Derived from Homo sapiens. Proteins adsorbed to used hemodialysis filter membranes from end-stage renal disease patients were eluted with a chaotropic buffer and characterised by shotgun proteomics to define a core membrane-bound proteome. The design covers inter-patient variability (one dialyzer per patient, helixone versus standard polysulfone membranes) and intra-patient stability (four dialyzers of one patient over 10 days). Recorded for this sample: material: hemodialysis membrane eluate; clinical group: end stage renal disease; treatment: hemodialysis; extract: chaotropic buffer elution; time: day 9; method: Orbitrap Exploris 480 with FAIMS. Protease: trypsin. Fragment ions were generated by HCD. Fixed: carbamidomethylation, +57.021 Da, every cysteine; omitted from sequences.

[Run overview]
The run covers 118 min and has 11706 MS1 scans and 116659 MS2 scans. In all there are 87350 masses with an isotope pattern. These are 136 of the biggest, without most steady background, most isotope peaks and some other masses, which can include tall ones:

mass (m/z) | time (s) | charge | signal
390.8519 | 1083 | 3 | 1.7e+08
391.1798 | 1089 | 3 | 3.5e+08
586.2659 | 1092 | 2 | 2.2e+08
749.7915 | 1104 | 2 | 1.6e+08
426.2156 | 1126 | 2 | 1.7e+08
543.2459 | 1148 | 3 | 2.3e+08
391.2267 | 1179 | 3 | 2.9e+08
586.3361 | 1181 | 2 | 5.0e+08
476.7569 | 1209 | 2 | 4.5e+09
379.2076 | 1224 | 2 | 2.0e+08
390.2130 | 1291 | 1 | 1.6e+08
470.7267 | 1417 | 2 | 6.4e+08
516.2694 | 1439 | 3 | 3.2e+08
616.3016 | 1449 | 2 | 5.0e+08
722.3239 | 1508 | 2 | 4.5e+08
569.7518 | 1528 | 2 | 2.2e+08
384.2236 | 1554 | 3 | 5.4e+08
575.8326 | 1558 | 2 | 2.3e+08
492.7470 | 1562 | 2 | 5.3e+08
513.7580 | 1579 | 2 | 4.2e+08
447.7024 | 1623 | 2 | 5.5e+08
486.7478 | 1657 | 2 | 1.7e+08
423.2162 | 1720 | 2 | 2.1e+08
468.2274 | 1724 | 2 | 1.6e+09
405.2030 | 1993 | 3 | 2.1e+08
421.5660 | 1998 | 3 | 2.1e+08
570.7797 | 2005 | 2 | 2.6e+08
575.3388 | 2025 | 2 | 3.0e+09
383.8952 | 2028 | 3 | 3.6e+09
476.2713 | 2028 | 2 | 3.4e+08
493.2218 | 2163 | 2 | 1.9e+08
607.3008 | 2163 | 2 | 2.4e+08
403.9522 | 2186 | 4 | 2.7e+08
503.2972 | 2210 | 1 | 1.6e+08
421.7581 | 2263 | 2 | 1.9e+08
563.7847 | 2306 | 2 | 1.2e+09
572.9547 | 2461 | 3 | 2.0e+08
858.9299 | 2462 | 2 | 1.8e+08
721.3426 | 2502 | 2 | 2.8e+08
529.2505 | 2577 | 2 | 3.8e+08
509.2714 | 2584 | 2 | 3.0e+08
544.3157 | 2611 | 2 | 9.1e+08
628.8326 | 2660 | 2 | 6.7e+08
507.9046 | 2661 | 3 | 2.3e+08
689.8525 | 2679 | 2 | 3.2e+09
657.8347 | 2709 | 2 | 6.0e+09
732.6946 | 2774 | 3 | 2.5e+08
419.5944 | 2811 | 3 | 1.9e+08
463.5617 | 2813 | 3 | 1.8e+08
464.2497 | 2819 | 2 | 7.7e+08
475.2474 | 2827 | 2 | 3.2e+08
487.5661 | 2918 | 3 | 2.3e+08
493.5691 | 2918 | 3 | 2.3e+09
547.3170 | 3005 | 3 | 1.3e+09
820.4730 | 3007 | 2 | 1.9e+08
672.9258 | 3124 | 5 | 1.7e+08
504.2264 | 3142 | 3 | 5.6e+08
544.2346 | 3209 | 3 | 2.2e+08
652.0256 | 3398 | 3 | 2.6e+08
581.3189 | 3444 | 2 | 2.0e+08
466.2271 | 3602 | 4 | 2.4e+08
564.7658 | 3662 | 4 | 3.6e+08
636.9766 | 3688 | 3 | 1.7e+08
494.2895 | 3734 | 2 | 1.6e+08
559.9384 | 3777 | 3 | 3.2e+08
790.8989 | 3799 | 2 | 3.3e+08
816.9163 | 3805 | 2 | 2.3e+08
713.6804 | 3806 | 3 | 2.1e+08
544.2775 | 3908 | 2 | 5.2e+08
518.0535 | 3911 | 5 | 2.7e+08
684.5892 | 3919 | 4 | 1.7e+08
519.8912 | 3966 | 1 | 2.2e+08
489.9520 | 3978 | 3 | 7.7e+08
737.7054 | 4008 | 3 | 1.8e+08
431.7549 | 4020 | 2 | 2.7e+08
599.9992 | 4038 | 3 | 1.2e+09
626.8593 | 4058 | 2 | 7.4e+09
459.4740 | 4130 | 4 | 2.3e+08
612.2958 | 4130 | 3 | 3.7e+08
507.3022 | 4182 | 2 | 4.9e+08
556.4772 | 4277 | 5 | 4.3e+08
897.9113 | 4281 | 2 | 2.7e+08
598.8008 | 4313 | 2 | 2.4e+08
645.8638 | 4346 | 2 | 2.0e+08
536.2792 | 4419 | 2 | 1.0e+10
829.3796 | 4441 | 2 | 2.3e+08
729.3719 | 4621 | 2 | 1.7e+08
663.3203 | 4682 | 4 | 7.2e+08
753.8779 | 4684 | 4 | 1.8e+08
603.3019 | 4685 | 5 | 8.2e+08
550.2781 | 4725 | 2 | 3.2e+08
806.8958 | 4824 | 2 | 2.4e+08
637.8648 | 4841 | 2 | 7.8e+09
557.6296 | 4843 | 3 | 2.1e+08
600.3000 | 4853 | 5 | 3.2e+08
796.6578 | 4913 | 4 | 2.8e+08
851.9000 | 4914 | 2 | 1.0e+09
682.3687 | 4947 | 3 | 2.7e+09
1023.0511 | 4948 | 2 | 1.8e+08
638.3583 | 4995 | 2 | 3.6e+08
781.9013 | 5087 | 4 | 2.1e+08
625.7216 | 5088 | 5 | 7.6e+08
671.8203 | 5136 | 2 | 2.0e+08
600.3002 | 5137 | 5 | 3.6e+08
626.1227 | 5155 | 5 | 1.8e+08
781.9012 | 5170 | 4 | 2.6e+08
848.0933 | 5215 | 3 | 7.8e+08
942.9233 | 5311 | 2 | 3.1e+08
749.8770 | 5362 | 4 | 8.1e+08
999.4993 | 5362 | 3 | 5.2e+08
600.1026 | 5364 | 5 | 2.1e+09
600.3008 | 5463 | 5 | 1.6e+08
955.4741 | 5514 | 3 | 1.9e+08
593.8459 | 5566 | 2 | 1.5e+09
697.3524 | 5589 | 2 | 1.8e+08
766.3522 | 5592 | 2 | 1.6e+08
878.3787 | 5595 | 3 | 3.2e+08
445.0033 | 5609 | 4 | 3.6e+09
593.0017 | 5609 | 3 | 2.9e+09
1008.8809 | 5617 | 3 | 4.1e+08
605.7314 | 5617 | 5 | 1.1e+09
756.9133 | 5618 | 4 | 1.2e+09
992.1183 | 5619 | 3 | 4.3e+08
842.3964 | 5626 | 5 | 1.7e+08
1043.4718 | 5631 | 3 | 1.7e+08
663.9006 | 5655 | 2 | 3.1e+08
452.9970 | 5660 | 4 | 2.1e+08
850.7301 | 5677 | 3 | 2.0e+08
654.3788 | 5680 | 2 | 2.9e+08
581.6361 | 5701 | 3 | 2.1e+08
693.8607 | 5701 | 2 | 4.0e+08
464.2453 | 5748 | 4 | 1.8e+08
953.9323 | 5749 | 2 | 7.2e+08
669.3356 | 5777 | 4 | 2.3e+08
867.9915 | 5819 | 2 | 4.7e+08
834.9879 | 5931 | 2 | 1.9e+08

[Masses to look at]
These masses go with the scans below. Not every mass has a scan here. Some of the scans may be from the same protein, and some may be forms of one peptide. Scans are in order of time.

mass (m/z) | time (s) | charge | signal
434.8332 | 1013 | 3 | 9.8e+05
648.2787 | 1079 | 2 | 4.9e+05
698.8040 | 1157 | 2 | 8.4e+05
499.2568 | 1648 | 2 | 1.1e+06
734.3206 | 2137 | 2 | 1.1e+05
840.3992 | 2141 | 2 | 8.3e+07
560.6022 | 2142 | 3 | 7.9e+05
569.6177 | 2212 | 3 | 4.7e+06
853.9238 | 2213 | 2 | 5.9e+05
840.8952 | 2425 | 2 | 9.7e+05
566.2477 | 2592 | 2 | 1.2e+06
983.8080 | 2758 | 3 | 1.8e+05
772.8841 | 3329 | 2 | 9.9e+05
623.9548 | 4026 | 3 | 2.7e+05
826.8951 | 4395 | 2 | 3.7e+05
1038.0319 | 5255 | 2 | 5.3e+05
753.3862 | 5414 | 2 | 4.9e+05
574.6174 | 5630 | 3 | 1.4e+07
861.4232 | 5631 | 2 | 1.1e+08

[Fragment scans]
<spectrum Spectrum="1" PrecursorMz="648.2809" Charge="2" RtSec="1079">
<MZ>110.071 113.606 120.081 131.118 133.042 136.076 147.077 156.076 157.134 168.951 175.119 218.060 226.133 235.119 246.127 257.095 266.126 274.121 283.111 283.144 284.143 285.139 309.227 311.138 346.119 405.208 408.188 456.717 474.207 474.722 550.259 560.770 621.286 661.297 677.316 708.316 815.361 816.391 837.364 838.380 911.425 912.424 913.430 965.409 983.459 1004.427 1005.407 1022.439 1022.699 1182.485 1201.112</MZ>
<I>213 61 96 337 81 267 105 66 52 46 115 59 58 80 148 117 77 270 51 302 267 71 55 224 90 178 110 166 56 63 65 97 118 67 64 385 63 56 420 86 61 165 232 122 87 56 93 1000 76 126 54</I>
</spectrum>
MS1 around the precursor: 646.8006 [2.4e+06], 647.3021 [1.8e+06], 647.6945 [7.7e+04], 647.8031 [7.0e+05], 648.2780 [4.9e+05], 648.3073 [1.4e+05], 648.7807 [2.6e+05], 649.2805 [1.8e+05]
Fragment annotation: 175.119 y1 +R, 405.208 y3 +TE, 621.286 y5 +TD, 708.316 y6 +S, 837.364 y7 +E, 965.409 y8 +Q, 1022.439 y9 +G, 1182.485 y10 +C, 274.121 b2 +LC, 474.207 y8-H2O^2+, 1004.427 y9-H2O, 1005.407 y9-NH3, 246.127 a2, 218.060 int(CG), 346.119 int(CGQ), 133.042 immonium C(cam)
Best candidate: LCGQESTDTER (confidence 99%)

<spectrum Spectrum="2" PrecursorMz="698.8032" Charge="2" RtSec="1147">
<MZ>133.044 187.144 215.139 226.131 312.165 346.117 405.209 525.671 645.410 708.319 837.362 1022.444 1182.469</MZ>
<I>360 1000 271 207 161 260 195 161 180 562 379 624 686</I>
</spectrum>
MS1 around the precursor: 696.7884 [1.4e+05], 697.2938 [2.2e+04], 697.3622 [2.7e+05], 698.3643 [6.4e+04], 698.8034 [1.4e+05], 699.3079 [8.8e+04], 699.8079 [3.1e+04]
Compared with scan 1, the neutral mass is about 101.04 Da heavier. Recurring here: scan 1's y3, y6, y7, y9 and y10.
Fragment annotation: 405.209 y3 +TER, 708.319 y6 +STD, 837.362 y7 +E, 1022.444 y9 +GQ, 1182.469 y10 +C, 215.139 b2 +TL, 187.144 a2, 346.117 int(CGQ), 133.044 immonium C(cam)
Best candidate: TLCGQESTDTER (confidence 90%)

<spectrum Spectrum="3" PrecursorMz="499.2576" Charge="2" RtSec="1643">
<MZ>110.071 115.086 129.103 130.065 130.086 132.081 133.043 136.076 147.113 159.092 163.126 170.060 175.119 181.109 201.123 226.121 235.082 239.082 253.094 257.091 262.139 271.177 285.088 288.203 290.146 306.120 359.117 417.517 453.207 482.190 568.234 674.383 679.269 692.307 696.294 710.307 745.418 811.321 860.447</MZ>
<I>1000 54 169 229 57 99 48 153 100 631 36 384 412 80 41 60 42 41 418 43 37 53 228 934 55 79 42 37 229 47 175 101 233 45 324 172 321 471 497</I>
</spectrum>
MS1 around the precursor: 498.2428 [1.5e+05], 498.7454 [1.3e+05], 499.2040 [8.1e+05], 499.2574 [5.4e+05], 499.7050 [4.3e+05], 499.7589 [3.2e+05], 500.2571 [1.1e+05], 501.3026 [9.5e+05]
Fragment annotation: 175.119 y1 +R, 288.203 y2 +I, 674.383 y6, 745.418 y7 +A, 860.447 y8 +D, 253.094 b2 +HD, 710.307 b7, 271.177 y2-NH3, 235.082 b2-H2O, 306.120 b3-H2O, 110.071 immonium H
Best candidate: HDASALDIR (confidence 99%)

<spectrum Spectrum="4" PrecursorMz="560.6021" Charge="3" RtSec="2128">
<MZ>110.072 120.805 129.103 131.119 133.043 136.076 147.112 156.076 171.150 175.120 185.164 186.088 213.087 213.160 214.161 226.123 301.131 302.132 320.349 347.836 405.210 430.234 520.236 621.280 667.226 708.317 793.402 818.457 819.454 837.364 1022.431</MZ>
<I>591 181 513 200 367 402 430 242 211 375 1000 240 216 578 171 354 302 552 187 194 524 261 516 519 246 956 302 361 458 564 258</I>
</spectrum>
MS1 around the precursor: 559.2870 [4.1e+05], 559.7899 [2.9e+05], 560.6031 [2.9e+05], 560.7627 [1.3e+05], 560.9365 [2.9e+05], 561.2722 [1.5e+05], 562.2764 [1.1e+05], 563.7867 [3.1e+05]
Relative to scan 2, the neutral mass is about 283.19 Da heavier. Recurring here: scan 2's y3, y6, y7 and y9.
Fragment annotation: 175.120 y1 +R, 405.210 y3 +TE, 520.236 y4 +D, 621.280 y5 +T, 708.317 y6 +S, 837.364 y7 +E, 1022.431 y9 +GQ, 213.160 b2 +VL, 185.164 a2, 186.088 int(GQ), 133.043 immonium C(cam)
Best candidate: VLATLCGQESTDTER (confidence 99%)

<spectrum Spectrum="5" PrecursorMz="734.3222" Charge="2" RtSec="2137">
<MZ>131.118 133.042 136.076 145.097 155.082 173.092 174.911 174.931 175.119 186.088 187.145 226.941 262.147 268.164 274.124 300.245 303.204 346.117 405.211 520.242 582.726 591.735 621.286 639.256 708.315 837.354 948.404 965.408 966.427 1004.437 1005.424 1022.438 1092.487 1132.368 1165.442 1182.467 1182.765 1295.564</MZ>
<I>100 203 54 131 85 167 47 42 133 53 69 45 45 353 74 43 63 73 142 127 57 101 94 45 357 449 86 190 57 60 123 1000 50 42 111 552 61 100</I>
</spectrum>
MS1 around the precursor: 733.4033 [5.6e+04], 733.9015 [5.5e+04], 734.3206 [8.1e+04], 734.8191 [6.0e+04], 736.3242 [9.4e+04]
Compared with scan 2, this peptide measures about 71.04 Da heavier. The peaks in common include that scan's y3, y6, y7, y9 and y10.
Fragment annotation: 175.119 y1 +R, 405.211 y3 +TE, 520.242 y4 +D, 621.286 y5 +T, 708.315 y6 +S, 837.354 y7 +E, 965.408 y8 +Q, 1022.438 y9 +G, 1182.467 y10 +C, 591.735 y10^2+, 1295.564 y11 +L, 173.092 b2 +AT, 948.404 b9, 1004.437 y9-H2O, 1005.424 y9-NH3, 1165.442 y10-NH3, 582.726 y10-H2O^2+, 155.082 b2-H2O, 268.164 b3-H2O, 145.097 a2, 186.088 int(GQ), 274.124 int(LC), 346.117 int(CGQ), 133.042 immonium C(cam)
Best candidate: ATLCGQESTDTER (confidence 99%)

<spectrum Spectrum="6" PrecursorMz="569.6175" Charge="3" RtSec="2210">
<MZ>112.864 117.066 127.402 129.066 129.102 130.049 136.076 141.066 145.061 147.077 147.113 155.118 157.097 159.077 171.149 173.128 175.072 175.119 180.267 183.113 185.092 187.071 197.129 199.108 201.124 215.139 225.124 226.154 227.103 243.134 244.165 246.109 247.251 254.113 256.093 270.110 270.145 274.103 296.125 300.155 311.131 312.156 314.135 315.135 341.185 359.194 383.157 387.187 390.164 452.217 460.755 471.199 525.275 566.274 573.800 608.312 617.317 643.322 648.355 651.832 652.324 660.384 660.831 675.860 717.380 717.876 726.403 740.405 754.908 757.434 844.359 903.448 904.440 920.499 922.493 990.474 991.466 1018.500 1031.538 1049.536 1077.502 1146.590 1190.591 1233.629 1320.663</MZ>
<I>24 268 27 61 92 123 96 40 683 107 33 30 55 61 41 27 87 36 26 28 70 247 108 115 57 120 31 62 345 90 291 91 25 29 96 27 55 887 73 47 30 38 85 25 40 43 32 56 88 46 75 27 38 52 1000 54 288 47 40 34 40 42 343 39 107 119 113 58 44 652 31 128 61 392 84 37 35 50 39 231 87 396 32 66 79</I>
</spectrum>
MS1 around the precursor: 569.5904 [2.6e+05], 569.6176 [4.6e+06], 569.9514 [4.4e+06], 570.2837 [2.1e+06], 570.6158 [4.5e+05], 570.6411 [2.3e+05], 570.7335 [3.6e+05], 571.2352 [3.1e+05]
Fragment annotation: 147.113 y1 +K, 244.165 y2 +P, 660.384 y5 +RPY, 757.434 y6 +P, 920.499 y7 +Y, 460.755 y7^2+, 1049.536 y8 +E, 525.275 y8^2+, 1146.590 y9 +P, 573.800 y9^2+, 1233.629 y10 +S, 617.317 y10^2+, 1320.663 y11 +S, 660.831 y11^2+, 717.380 y12^2+ +L, 145.061 b2 +SG, 274.103 b3 +E, 387.187 b4 +L, 129.102 y1-H2O, 226.154 y2-H2O, 740.405 y6-NH3, 1031.538 y8-H2O, 608.312 y10-H2O^2+, 651.832 y11-H2O^2+, 652.324 y11-NH3^2+, 256.093 b3-H2O, 117.066 a2, 246.109 a3, 359.194 a4, 147.077 int(SS-CO), 157.097 int(SP-CO), 159.077 int(GE-CO), 173.128 int(LS-CO), 175.072 int(SS), 183.113 int(LS-H2O), 185.092 int(SP), 187.071 int(GE), 199.108 int(PE-CO), 201.124 int(LS), 215.139 int(EL-CO), 225.124 int(EL-H2O), 227.103 int(PE), 243.134 int(EL), 296.125 int(SPE-H2O), 300.155 int(GEL), 314.135 int(SPE), 390.164 int(PEY), 643.322 int(PEYPR), 136.076 immonium Y, 717.876 y12^2+ M+1
Best candidate: SGELSSPEYPRPYPK (confidence 99%)

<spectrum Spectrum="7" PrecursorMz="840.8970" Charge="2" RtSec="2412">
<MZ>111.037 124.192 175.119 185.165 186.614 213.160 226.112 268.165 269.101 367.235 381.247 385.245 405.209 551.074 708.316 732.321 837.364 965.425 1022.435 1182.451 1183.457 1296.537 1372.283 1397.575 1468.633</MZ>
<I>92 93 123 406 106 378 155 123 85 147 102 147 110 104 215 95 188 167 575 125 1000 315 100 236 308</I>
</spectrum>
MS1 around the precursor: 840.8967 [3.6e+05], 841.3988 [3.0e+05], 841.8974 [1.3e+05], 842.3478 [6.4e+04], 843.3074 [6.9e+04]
Fragment annotation: 175.119 y1 +R, 405.209 y3 +TE, 708.316 y6 +STD, 837.364 y7 +E, 1183.457 y10 +CGQ[Deamidated], 1296.537 y11 +L, 1397.575 y12 +T, 1468.633 y13 +A, 213.160 b2 +VL, 385.245 b4 +AT, 367.235 b4-H2O, 185.165 a2
Best candidate: VLATLCGQ[Deamidated]ESTDTER (confidence 30%) / VLATLCGQESTDTER picked at isotope +1 (confidence 15%) / something else (confidence 55%)
Deamidation and a 13C precursor both add about 1 Da.

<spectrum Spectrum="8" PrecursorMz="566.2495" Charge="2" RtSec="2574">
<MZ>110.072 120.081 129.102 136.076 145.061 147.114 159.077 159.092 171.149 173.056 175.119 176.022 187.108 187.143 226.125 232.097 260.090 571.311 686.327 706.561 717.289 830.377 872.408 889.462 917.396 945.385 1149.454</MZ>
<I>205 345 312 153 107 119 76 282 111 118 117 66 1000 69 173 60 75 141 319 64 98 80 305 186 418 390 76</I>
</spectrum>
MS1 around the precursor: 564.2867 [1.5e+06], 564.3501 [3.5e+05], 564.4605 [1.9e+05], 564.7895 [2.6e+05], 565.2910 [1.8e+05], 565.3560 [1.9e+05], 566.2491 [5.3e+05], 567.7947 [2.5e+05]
Fragment annotation: 187.108 y2 +PA, 571.311 y5 +RPM, 686.327 y6 +D, 872.408 y7 +W, 173.056 b2 +DG, 260.090 b3 +S, 717.289 b6 +WDR, 945.385 b8 +PM, 145.061 a2, 917.396 a8, 159.092 immonium W
Best candidate: DGSWDRPMPA (confidence 99%)

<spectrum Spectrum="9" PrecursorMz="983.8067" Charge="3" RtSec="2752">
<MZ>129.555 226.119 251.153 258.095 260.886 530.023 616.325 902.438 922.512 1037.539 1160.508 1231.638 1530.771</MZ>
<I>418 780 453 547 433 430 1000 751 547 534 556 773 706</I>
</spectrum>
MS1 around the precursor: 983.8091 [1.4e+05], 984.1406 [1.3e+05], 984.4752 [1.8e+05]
Fragment annotation: 922.512 y9, 1037.539 y10 +N[Deamidated], 1231.638 y12 +PP, 616.325 y12^2+, 1530.771 y15 +PMA, 251.153 b2 +IH, 902.438 b8, 226.119 int(QP)
Best candidate: IHYTSTAQPCPYPMAPPN[Deamidated]GHVSPVQAK (confidence 60%) / something else (confidence 40%)

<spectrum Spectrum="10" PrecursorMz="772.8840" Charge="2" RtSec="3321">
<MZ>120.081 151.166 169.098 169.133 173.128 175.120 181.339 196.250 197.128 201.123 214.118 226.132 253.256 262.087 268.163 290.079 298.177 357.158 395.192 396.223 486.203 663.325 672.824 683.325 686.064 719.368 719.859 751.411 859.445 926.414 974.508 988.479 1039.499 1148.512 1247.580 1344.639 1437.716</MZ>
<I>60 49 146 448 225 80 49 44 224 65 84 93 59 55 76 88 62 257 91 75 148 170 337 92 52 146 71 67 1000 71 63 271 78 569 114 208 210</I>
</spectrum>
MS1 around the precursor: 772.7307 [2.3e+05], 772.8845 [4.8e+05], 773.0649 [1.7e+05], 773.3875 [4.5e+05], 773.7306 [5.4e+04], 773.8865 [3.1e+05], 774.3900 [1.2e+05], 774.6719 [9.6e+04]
Fragment annotation: 175.120 y1 +R, 663.325 y6, 859.445 y8 +PV, 988.479 y9 +E, 1148.512 y10 +C, 1247.580 y11 +V, 1344.639 y12 +P, 672.824 y12^2+, 201.123 b2 +SL, 298.177 b3 +P, 173.128 a2, 169.133 int(PV-CO), 197.128 int(PV), 262.087 int(CE-CO), 290.079 int(CE), 357.158 int(PVC), 486.203 int(PVCE)
Best candidate: SLPVCEPVCGLSAR (confidence 99%)

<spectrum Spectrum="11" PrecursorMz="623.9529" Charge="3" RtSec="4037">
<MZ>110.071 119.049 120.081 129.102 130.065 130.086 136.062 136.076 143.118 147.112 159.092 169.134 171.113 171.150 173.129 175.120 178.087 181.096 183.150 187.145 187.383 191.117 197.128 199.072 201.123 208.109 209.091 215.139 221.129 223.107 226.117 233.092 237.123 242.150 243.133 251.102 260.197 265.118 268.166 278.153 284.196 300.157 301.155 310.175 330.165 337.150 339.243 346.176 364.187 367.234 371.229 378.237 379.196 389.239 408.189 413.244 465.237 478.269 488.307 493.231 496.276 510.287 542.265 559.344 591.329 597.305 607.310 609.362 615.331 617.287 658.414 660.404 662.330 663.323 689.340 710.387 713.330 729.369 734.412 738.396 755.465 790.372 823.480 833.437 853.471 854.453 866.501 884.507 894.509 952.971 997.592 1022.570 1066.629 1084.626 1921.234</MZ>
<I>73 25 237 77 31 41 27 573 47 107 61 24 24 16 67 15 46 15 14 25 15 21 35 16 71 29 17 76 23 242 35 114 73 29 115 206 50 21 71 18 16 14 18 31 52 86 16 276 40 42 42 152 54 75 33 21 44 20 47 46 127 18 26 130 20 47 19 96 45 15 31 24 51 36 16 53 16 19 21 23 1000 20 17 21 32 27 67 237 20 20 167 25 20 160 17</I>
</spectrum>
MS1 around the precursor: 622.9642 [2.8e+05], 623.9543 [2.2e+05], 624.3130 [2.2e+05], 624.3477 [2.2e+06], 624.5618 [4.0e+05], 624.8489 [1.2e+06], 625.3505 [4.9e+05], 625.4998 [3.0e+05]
Fragment annotation: 147.112 y1 +K, 278.153 y2 +M, 379.196 y3 +T, 542.265 y4 +Y, 689.340 y5 +F, 790.372 y6 +T, 171.113 b2 +AV, 284.196 b3 +I, 129.102 y1-H2O, 130.086 y1-NH3, 181.096 y3-H2O^2+, 143.118 a2, 120.081 immonium F, 136.076 immonium Y
Best candidate: AVIQYSCEETFYTMK (confidence 99%)
Further peaks fit a co-eluting peptide: YSLEPVAVELK, charge 2, m/z 624.35; its peaks: 251.102 b2, 260.197 y2, 364.187 b3, 389.239 y3, 488.307 y4, 493.231 b4, 559.344 y5, 658.414 y6, 755.465 y7, 884.507 y8, 997.592 y9, 1084.626 y10

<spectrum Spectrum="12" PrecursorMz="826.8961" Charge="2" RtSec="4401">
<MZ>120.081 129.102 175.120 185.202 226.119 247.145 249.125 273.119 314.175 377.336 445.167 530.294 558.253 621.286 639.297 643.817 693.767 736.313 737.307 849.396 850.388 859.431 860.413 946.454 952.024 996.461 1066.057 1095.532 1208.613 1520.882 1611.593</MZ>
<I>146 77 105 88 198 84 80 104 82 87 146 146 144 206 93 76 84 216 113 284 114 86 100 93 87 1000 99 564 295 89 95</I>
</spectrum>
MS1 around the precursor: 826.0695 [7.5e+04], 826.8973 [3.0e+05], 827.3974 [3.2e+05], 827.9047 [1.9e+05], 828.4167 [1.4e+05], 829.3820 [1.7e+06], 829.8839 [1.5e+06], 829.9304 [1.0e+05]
Fragment annotation: 175.120 y1 +R, 621.286 y5, 736.313 y6 +D, 849.396 y7 +L, 996.461 y8 +F, 1095.532 y9 +V, 1208.613 y10 +L, 445.167 b6, 558.253 b7 +L, 247.145 int(VF), 273.119 int(SGGA), 120.081 immonium F
Best candidate: GDSGGALVFLDSETER (confidence 90%)

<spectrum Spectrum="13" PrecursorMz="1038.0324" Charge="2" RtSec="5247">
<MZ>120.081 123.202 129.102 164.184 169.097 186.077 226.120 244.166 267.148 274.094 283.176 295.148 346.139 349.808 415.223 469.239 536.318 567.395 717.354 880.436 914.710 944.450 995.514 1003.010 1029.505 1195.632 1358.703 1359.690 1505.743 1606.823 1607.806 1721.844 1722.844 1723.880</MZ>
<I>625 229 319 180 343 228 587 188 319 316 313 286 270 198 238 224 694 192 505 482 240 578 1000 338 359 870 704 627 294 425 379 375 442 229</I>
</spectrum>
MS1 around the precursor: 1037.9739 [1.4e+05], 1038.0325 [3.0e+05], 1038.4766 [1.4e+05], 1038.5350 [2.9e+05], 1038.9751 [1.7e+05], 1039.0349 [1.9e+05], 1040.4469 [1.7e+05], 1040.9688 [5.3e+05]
Fragment annotation: 536.318 y4, 995.514 y9, 1195.632 y11 +SL, 1358.703 y12 +Y, 1505.743 y13 +F, 1606.823 y14 +T, 1721.844 y15 +D, 169.097 b2 +AP, 226.120 b3 +G, 469.239 b5 +KD, 717.354 b7 +TF, 880.436 b8 +Y, 1029.505 prec-NH3^2+, 283.176 int(PGK), 120.081 immonium F, 1722.844 y15 M+1
Best candidate: APGKDTFYSLGSSLDITFR (confidence 99%)

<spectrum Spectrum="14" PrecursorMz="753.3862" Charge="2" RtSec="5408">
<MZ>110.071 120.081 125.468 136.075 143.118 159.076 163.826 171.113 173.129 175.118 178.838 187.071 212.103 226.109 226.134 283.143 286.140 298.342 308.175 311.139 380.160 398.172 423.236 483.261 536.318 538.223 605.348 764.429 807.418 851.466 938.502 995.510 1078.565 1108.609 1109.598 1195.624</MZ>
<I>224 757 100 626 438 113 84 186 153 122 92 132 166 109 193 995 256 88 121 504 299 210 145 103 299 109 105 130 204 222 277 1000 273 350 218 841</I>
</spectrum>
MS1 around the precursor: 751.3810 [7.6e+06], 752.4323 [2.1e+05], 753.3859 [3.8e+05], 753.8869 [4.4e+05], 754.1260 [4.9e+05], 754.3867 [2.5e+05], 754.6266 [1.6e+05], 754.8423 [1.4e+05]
Against scan 13, this peptide measures about 569.29 Da lighter. Shared peaks include that scan's y4, y9 and y11. Moved by the same mass: that scan's b8 to 311.139 (b2 here).
Fragment annotation: 175.118 y1 +R, 423.236 y3 +TF, 536.318 y4 +I, 764.429 y6 +LD, 851.466 y7 +S, 938.502 y8 +S, 995.510 y9 +G, 1108.609 y10 +L, 1195.624 y11 +S, 311.139 b2 +FY, 398.172 b3 +S, 380.160 b3-H2O, 283.143 a2, 143.118 int(LG-CO), 171.113 int(LG), 120.081 immonium F, 136.075 immonium Y
Best candidate: FYSLGSSLDITFR (confidence 99%)

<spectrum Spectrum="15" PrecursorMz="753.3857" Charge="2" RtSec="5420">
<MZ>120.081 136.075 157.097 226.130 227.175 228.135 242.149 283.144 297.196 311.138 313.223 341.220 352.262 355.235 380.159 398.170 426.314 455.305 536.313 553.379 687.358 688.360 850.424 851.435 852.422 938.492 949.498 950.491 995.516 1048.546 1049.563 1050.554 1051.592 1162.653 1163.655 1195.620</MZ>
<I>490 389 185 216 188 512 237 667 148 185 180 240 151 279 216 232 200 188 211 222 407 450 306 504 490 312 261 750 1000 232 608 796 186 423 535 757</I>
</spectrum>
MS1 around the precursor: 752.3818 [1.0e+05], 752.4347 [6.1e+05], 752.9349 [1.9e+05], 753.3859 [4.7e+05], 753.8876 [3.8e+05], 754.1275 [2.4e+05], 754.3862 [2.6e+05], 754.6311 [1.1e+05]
The same precursor as scan 14 and at about the same time. The peaks in common include scan 14's b2, b3, y4, y8, y9 and y11.
Fragment annotation: 536.313 y4, 938.492 y8, 995.516 y9 +G, 1195.620 y11 +SL, 311.138 b2 +FY, 398.170 b3 +S, 380.159 b3-H2O, 283.144 a2, 120.081 immonium F, 136.075 immonium Y
Best candidate: FYSLGSSLDITFR (confidence 90%)

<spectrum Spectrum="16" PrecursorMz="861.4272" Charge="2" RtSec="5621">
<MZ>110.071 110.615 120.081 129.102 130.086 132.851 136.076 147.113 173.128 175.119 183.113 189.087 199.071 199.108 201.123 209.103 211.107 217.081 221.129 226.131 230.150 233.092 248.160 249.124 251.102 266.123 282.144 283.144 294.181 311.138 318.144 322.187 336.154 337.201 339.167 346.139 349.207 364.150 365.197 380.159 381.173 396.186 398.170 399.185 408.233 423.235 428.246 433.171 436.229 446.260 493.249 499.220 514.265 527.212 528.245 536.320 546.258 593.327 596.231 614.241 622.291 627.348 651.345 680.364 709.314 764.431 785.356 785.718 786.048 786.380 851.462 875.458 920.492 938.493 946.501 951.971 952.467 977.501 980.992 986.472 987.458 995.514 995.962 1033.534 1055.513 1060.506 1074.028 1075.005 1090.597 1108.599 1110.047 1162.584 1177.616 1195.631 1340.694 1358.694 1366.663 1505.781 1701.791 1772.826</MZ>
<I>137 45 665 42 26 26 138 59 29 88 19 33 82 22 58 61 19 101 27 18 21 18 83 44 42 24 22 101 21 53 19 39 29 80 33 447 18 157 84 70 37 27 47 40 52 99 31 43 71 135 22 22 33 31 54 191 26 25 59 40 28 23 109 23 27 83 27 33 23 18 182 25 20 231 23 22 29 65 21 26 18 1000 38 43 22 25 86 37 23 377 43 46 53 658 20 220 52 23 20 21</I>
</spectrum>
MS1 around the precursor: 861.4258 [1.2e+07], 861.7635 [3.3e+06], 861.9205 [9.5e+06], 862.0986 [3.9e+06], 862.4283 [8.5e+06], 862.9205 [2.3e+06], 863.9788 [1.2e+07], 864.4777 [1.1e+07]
Compared with scan 14, the neutral mass is about 216.08 Da heavier. Shared peaks include that scan's y3, y4, y6, y7, y8, y9, y10 and y11. Shifted by that mass: scan 14's b2 to 527.212 (b4 here), b3 to 614.241 (b5 here).
Fragment annotation: 175.119 y1 +R, 322.187 y2 +F, 423.235 y3 +T, 536.320 y4 +I, 651.345 y5 +D, 764.431 y6 +L, 851.462 y7 +S, 938.493 y8 +S, 995.514 y9 +G, 1108.599 y10 +L, 1195.631 y11 +S, 1358.694 y12 +Y, 217.081 b2 +DT, 364.150 b3 +F, 527.212 b4 +Y, 614.241 b5 +S, 977.501 y9-H2O, 1090.597 y10-H2O, 1177.616 y11-H2O, 1340.694 y12-H2O, 199.071 b2-H2O, 346.139 b3-H2O, 596.231 b5-H2O, 709.314 b6-H2O, 189.087 a2, 336.154 a3, 499.220 a4, 173.128 int(SL-CO), 183.113 int(SL-H2O), 201.123 int(SL), 221.129 int(TF-CO), 233.092 int(YS-H2O), 249.124 int(TF), 251.102 int(YS), 283.144 int(FY-CO), 311.138 int(FY), 380.159 int(FYS-H2O), 398.170 int(FYS), 120.081 immonium F, 136.076 immonium Y
Best candidate: DTFYSLGSSLDITFR (confidence 99%)
Further peaks fit a co-eluting peptide: EVQGFESATFLGYFK, charge 2, m/z 861.92; its peaks: 147.113 y1, 294.181 y2, 514.265 y4, 627.348 y5, 946.501 y8, 1033.534 y9, 1162.584 y10, 1366.663 y12

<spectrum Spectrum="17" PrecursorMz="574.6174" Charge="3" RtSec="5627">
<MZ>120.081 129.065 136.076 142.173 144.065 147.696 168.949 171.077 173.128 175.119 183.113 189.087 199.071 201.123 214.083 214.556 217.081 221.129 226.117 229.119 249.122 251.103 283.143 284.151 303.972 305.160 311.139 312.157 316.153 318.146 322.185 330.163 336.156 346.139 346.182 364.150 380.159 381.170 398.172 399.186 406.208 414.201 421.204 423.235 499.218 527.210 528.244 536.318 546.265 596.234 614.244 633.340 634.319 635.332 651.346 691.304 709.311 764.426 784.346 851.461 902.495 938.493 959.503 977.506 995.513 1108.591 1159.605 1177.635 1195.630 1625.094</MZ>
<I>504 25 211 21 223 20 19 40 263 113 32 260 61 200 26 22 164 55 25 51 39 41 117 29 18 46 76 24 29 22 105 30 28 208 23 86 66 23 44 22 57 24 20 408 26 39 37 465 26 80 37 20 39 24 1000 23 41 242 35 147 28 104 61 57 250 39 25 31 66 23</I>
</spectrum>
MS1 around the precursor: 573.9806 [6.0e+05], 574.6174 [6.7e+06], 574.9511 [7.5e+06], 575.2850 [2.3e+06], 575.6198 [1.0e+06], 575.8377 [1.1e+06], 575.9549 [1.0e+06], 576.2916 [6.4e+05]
Same neutral mass as scan 16, at another charge and at about the same time. Shared peaks include that scan's y4, y5, y6, y7, y8, y9, y10 and y11.
Fragment annotation: 175.119 y1 +R, 322.185 y2 +F, 423.235 y3 +T, 536.318 y4 +I, 651.346 y5 +D, 764.426 y6 +L, 851.461 y7 +S, 938.493 y8 +S, 995.513 y9 +G, 1108.591 y10 +L, 1195.630 y11 +S, 217.081 b2 +DT, 364.150 b3 +F, 527.210 b4 +Y, 614.244 b5 +S, 784.346 b7 +LG, 305.160 y2-NH3, 406.208 y3-NH3, 633.340 y5-H2O, 634.319 y5-NH3, 977.506 y9-H2O, 199.071 b2-H2O, 346.139 b3-H2O, 596.234 b5-H2O, 709.311 b6-H2O, 189.087 a2, 336.156 a3, 499.218 a4, 173.128 int(SL-CO), 183.113 int(SL-H2O), 201.123 int(SL), 221.129 int(TF-CO), 229.119 int(LD), 249.122 int(TF), 251.103 int(YS), 283.143 int(FY-CO), 311.139 int(FY), 312.157 int(DIT-H2O), 330.163 int(DIT), 380.159 int(FYS-H2O), 398.172 int(FYS), 120.081 immonium F, 136.076 immonium Y
Best candidate: DTFYSLGSSLDITFR (confidence 99%)

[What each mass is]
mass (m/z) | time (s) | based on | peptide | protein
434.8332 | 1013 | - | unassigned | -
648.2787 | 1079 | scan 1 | LCGQESTDTER | MASP2
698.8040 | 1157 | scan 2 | TLCGQESTDTER | MASP2
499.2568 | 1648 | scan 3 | HDASALDIR | MASP2
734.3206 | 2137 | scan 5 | ATLCGQESTDTER | MASP2
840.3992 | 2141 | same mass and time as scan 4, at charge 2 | VLATLCGQESTDTER | MASP2
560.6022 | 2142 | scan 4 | VLATLCGQESTDTER | MASP2
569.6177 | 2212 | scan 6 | SGELSSPEYPRPYPK | MASP2
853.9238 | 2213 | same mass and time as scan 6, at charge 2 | SGELSSPEYPRPYPK | MASP2
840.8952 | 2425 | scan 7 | VLATLCGQ[Deamidated]ESTDTER (only a guess) | MASP2, if the peptide is right
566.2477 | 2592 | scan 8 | DGSWDRPMPA | MASP2
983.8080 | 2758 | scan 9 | IHYTSTAQPCPYPMAPPN[Deamidated]GHVSPVQAK (uncertain) | MASP2, if the peptide is right
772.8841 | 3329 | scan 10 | SLPVCEPVCGLSAR | MASP2
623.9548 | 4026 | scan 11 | AVIQYSCEETFYTMK | MASP2
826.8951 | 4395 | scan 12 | GDSGGALVFLDSETER | MASP2
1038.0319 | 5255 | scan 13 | APGKDTFYSLGSSLDITFR | MASP2
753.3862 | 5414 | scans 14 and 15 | FYSLGSSLDITFR | MASP2
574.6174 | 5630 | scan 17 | DTFYSLGSSLDITFR | MASP2
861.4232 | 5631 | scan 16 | DTFYSLGSSLDITFR | MASP2

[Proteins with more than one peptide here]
- Scans 1, 2, 3, 4, 5, 6, 8, 10, 11, 12, 13, 14, 15, 16 and 17: 13 peptides of Mannan-binding lectin serine protease 2 (MASP2, O00187). These scans cover residues 85-118, 193-207, 351-360, 390-404, 426-439, 490-498 and 631-646 of its 686 residues. Scans 7 and 9 may belong here too.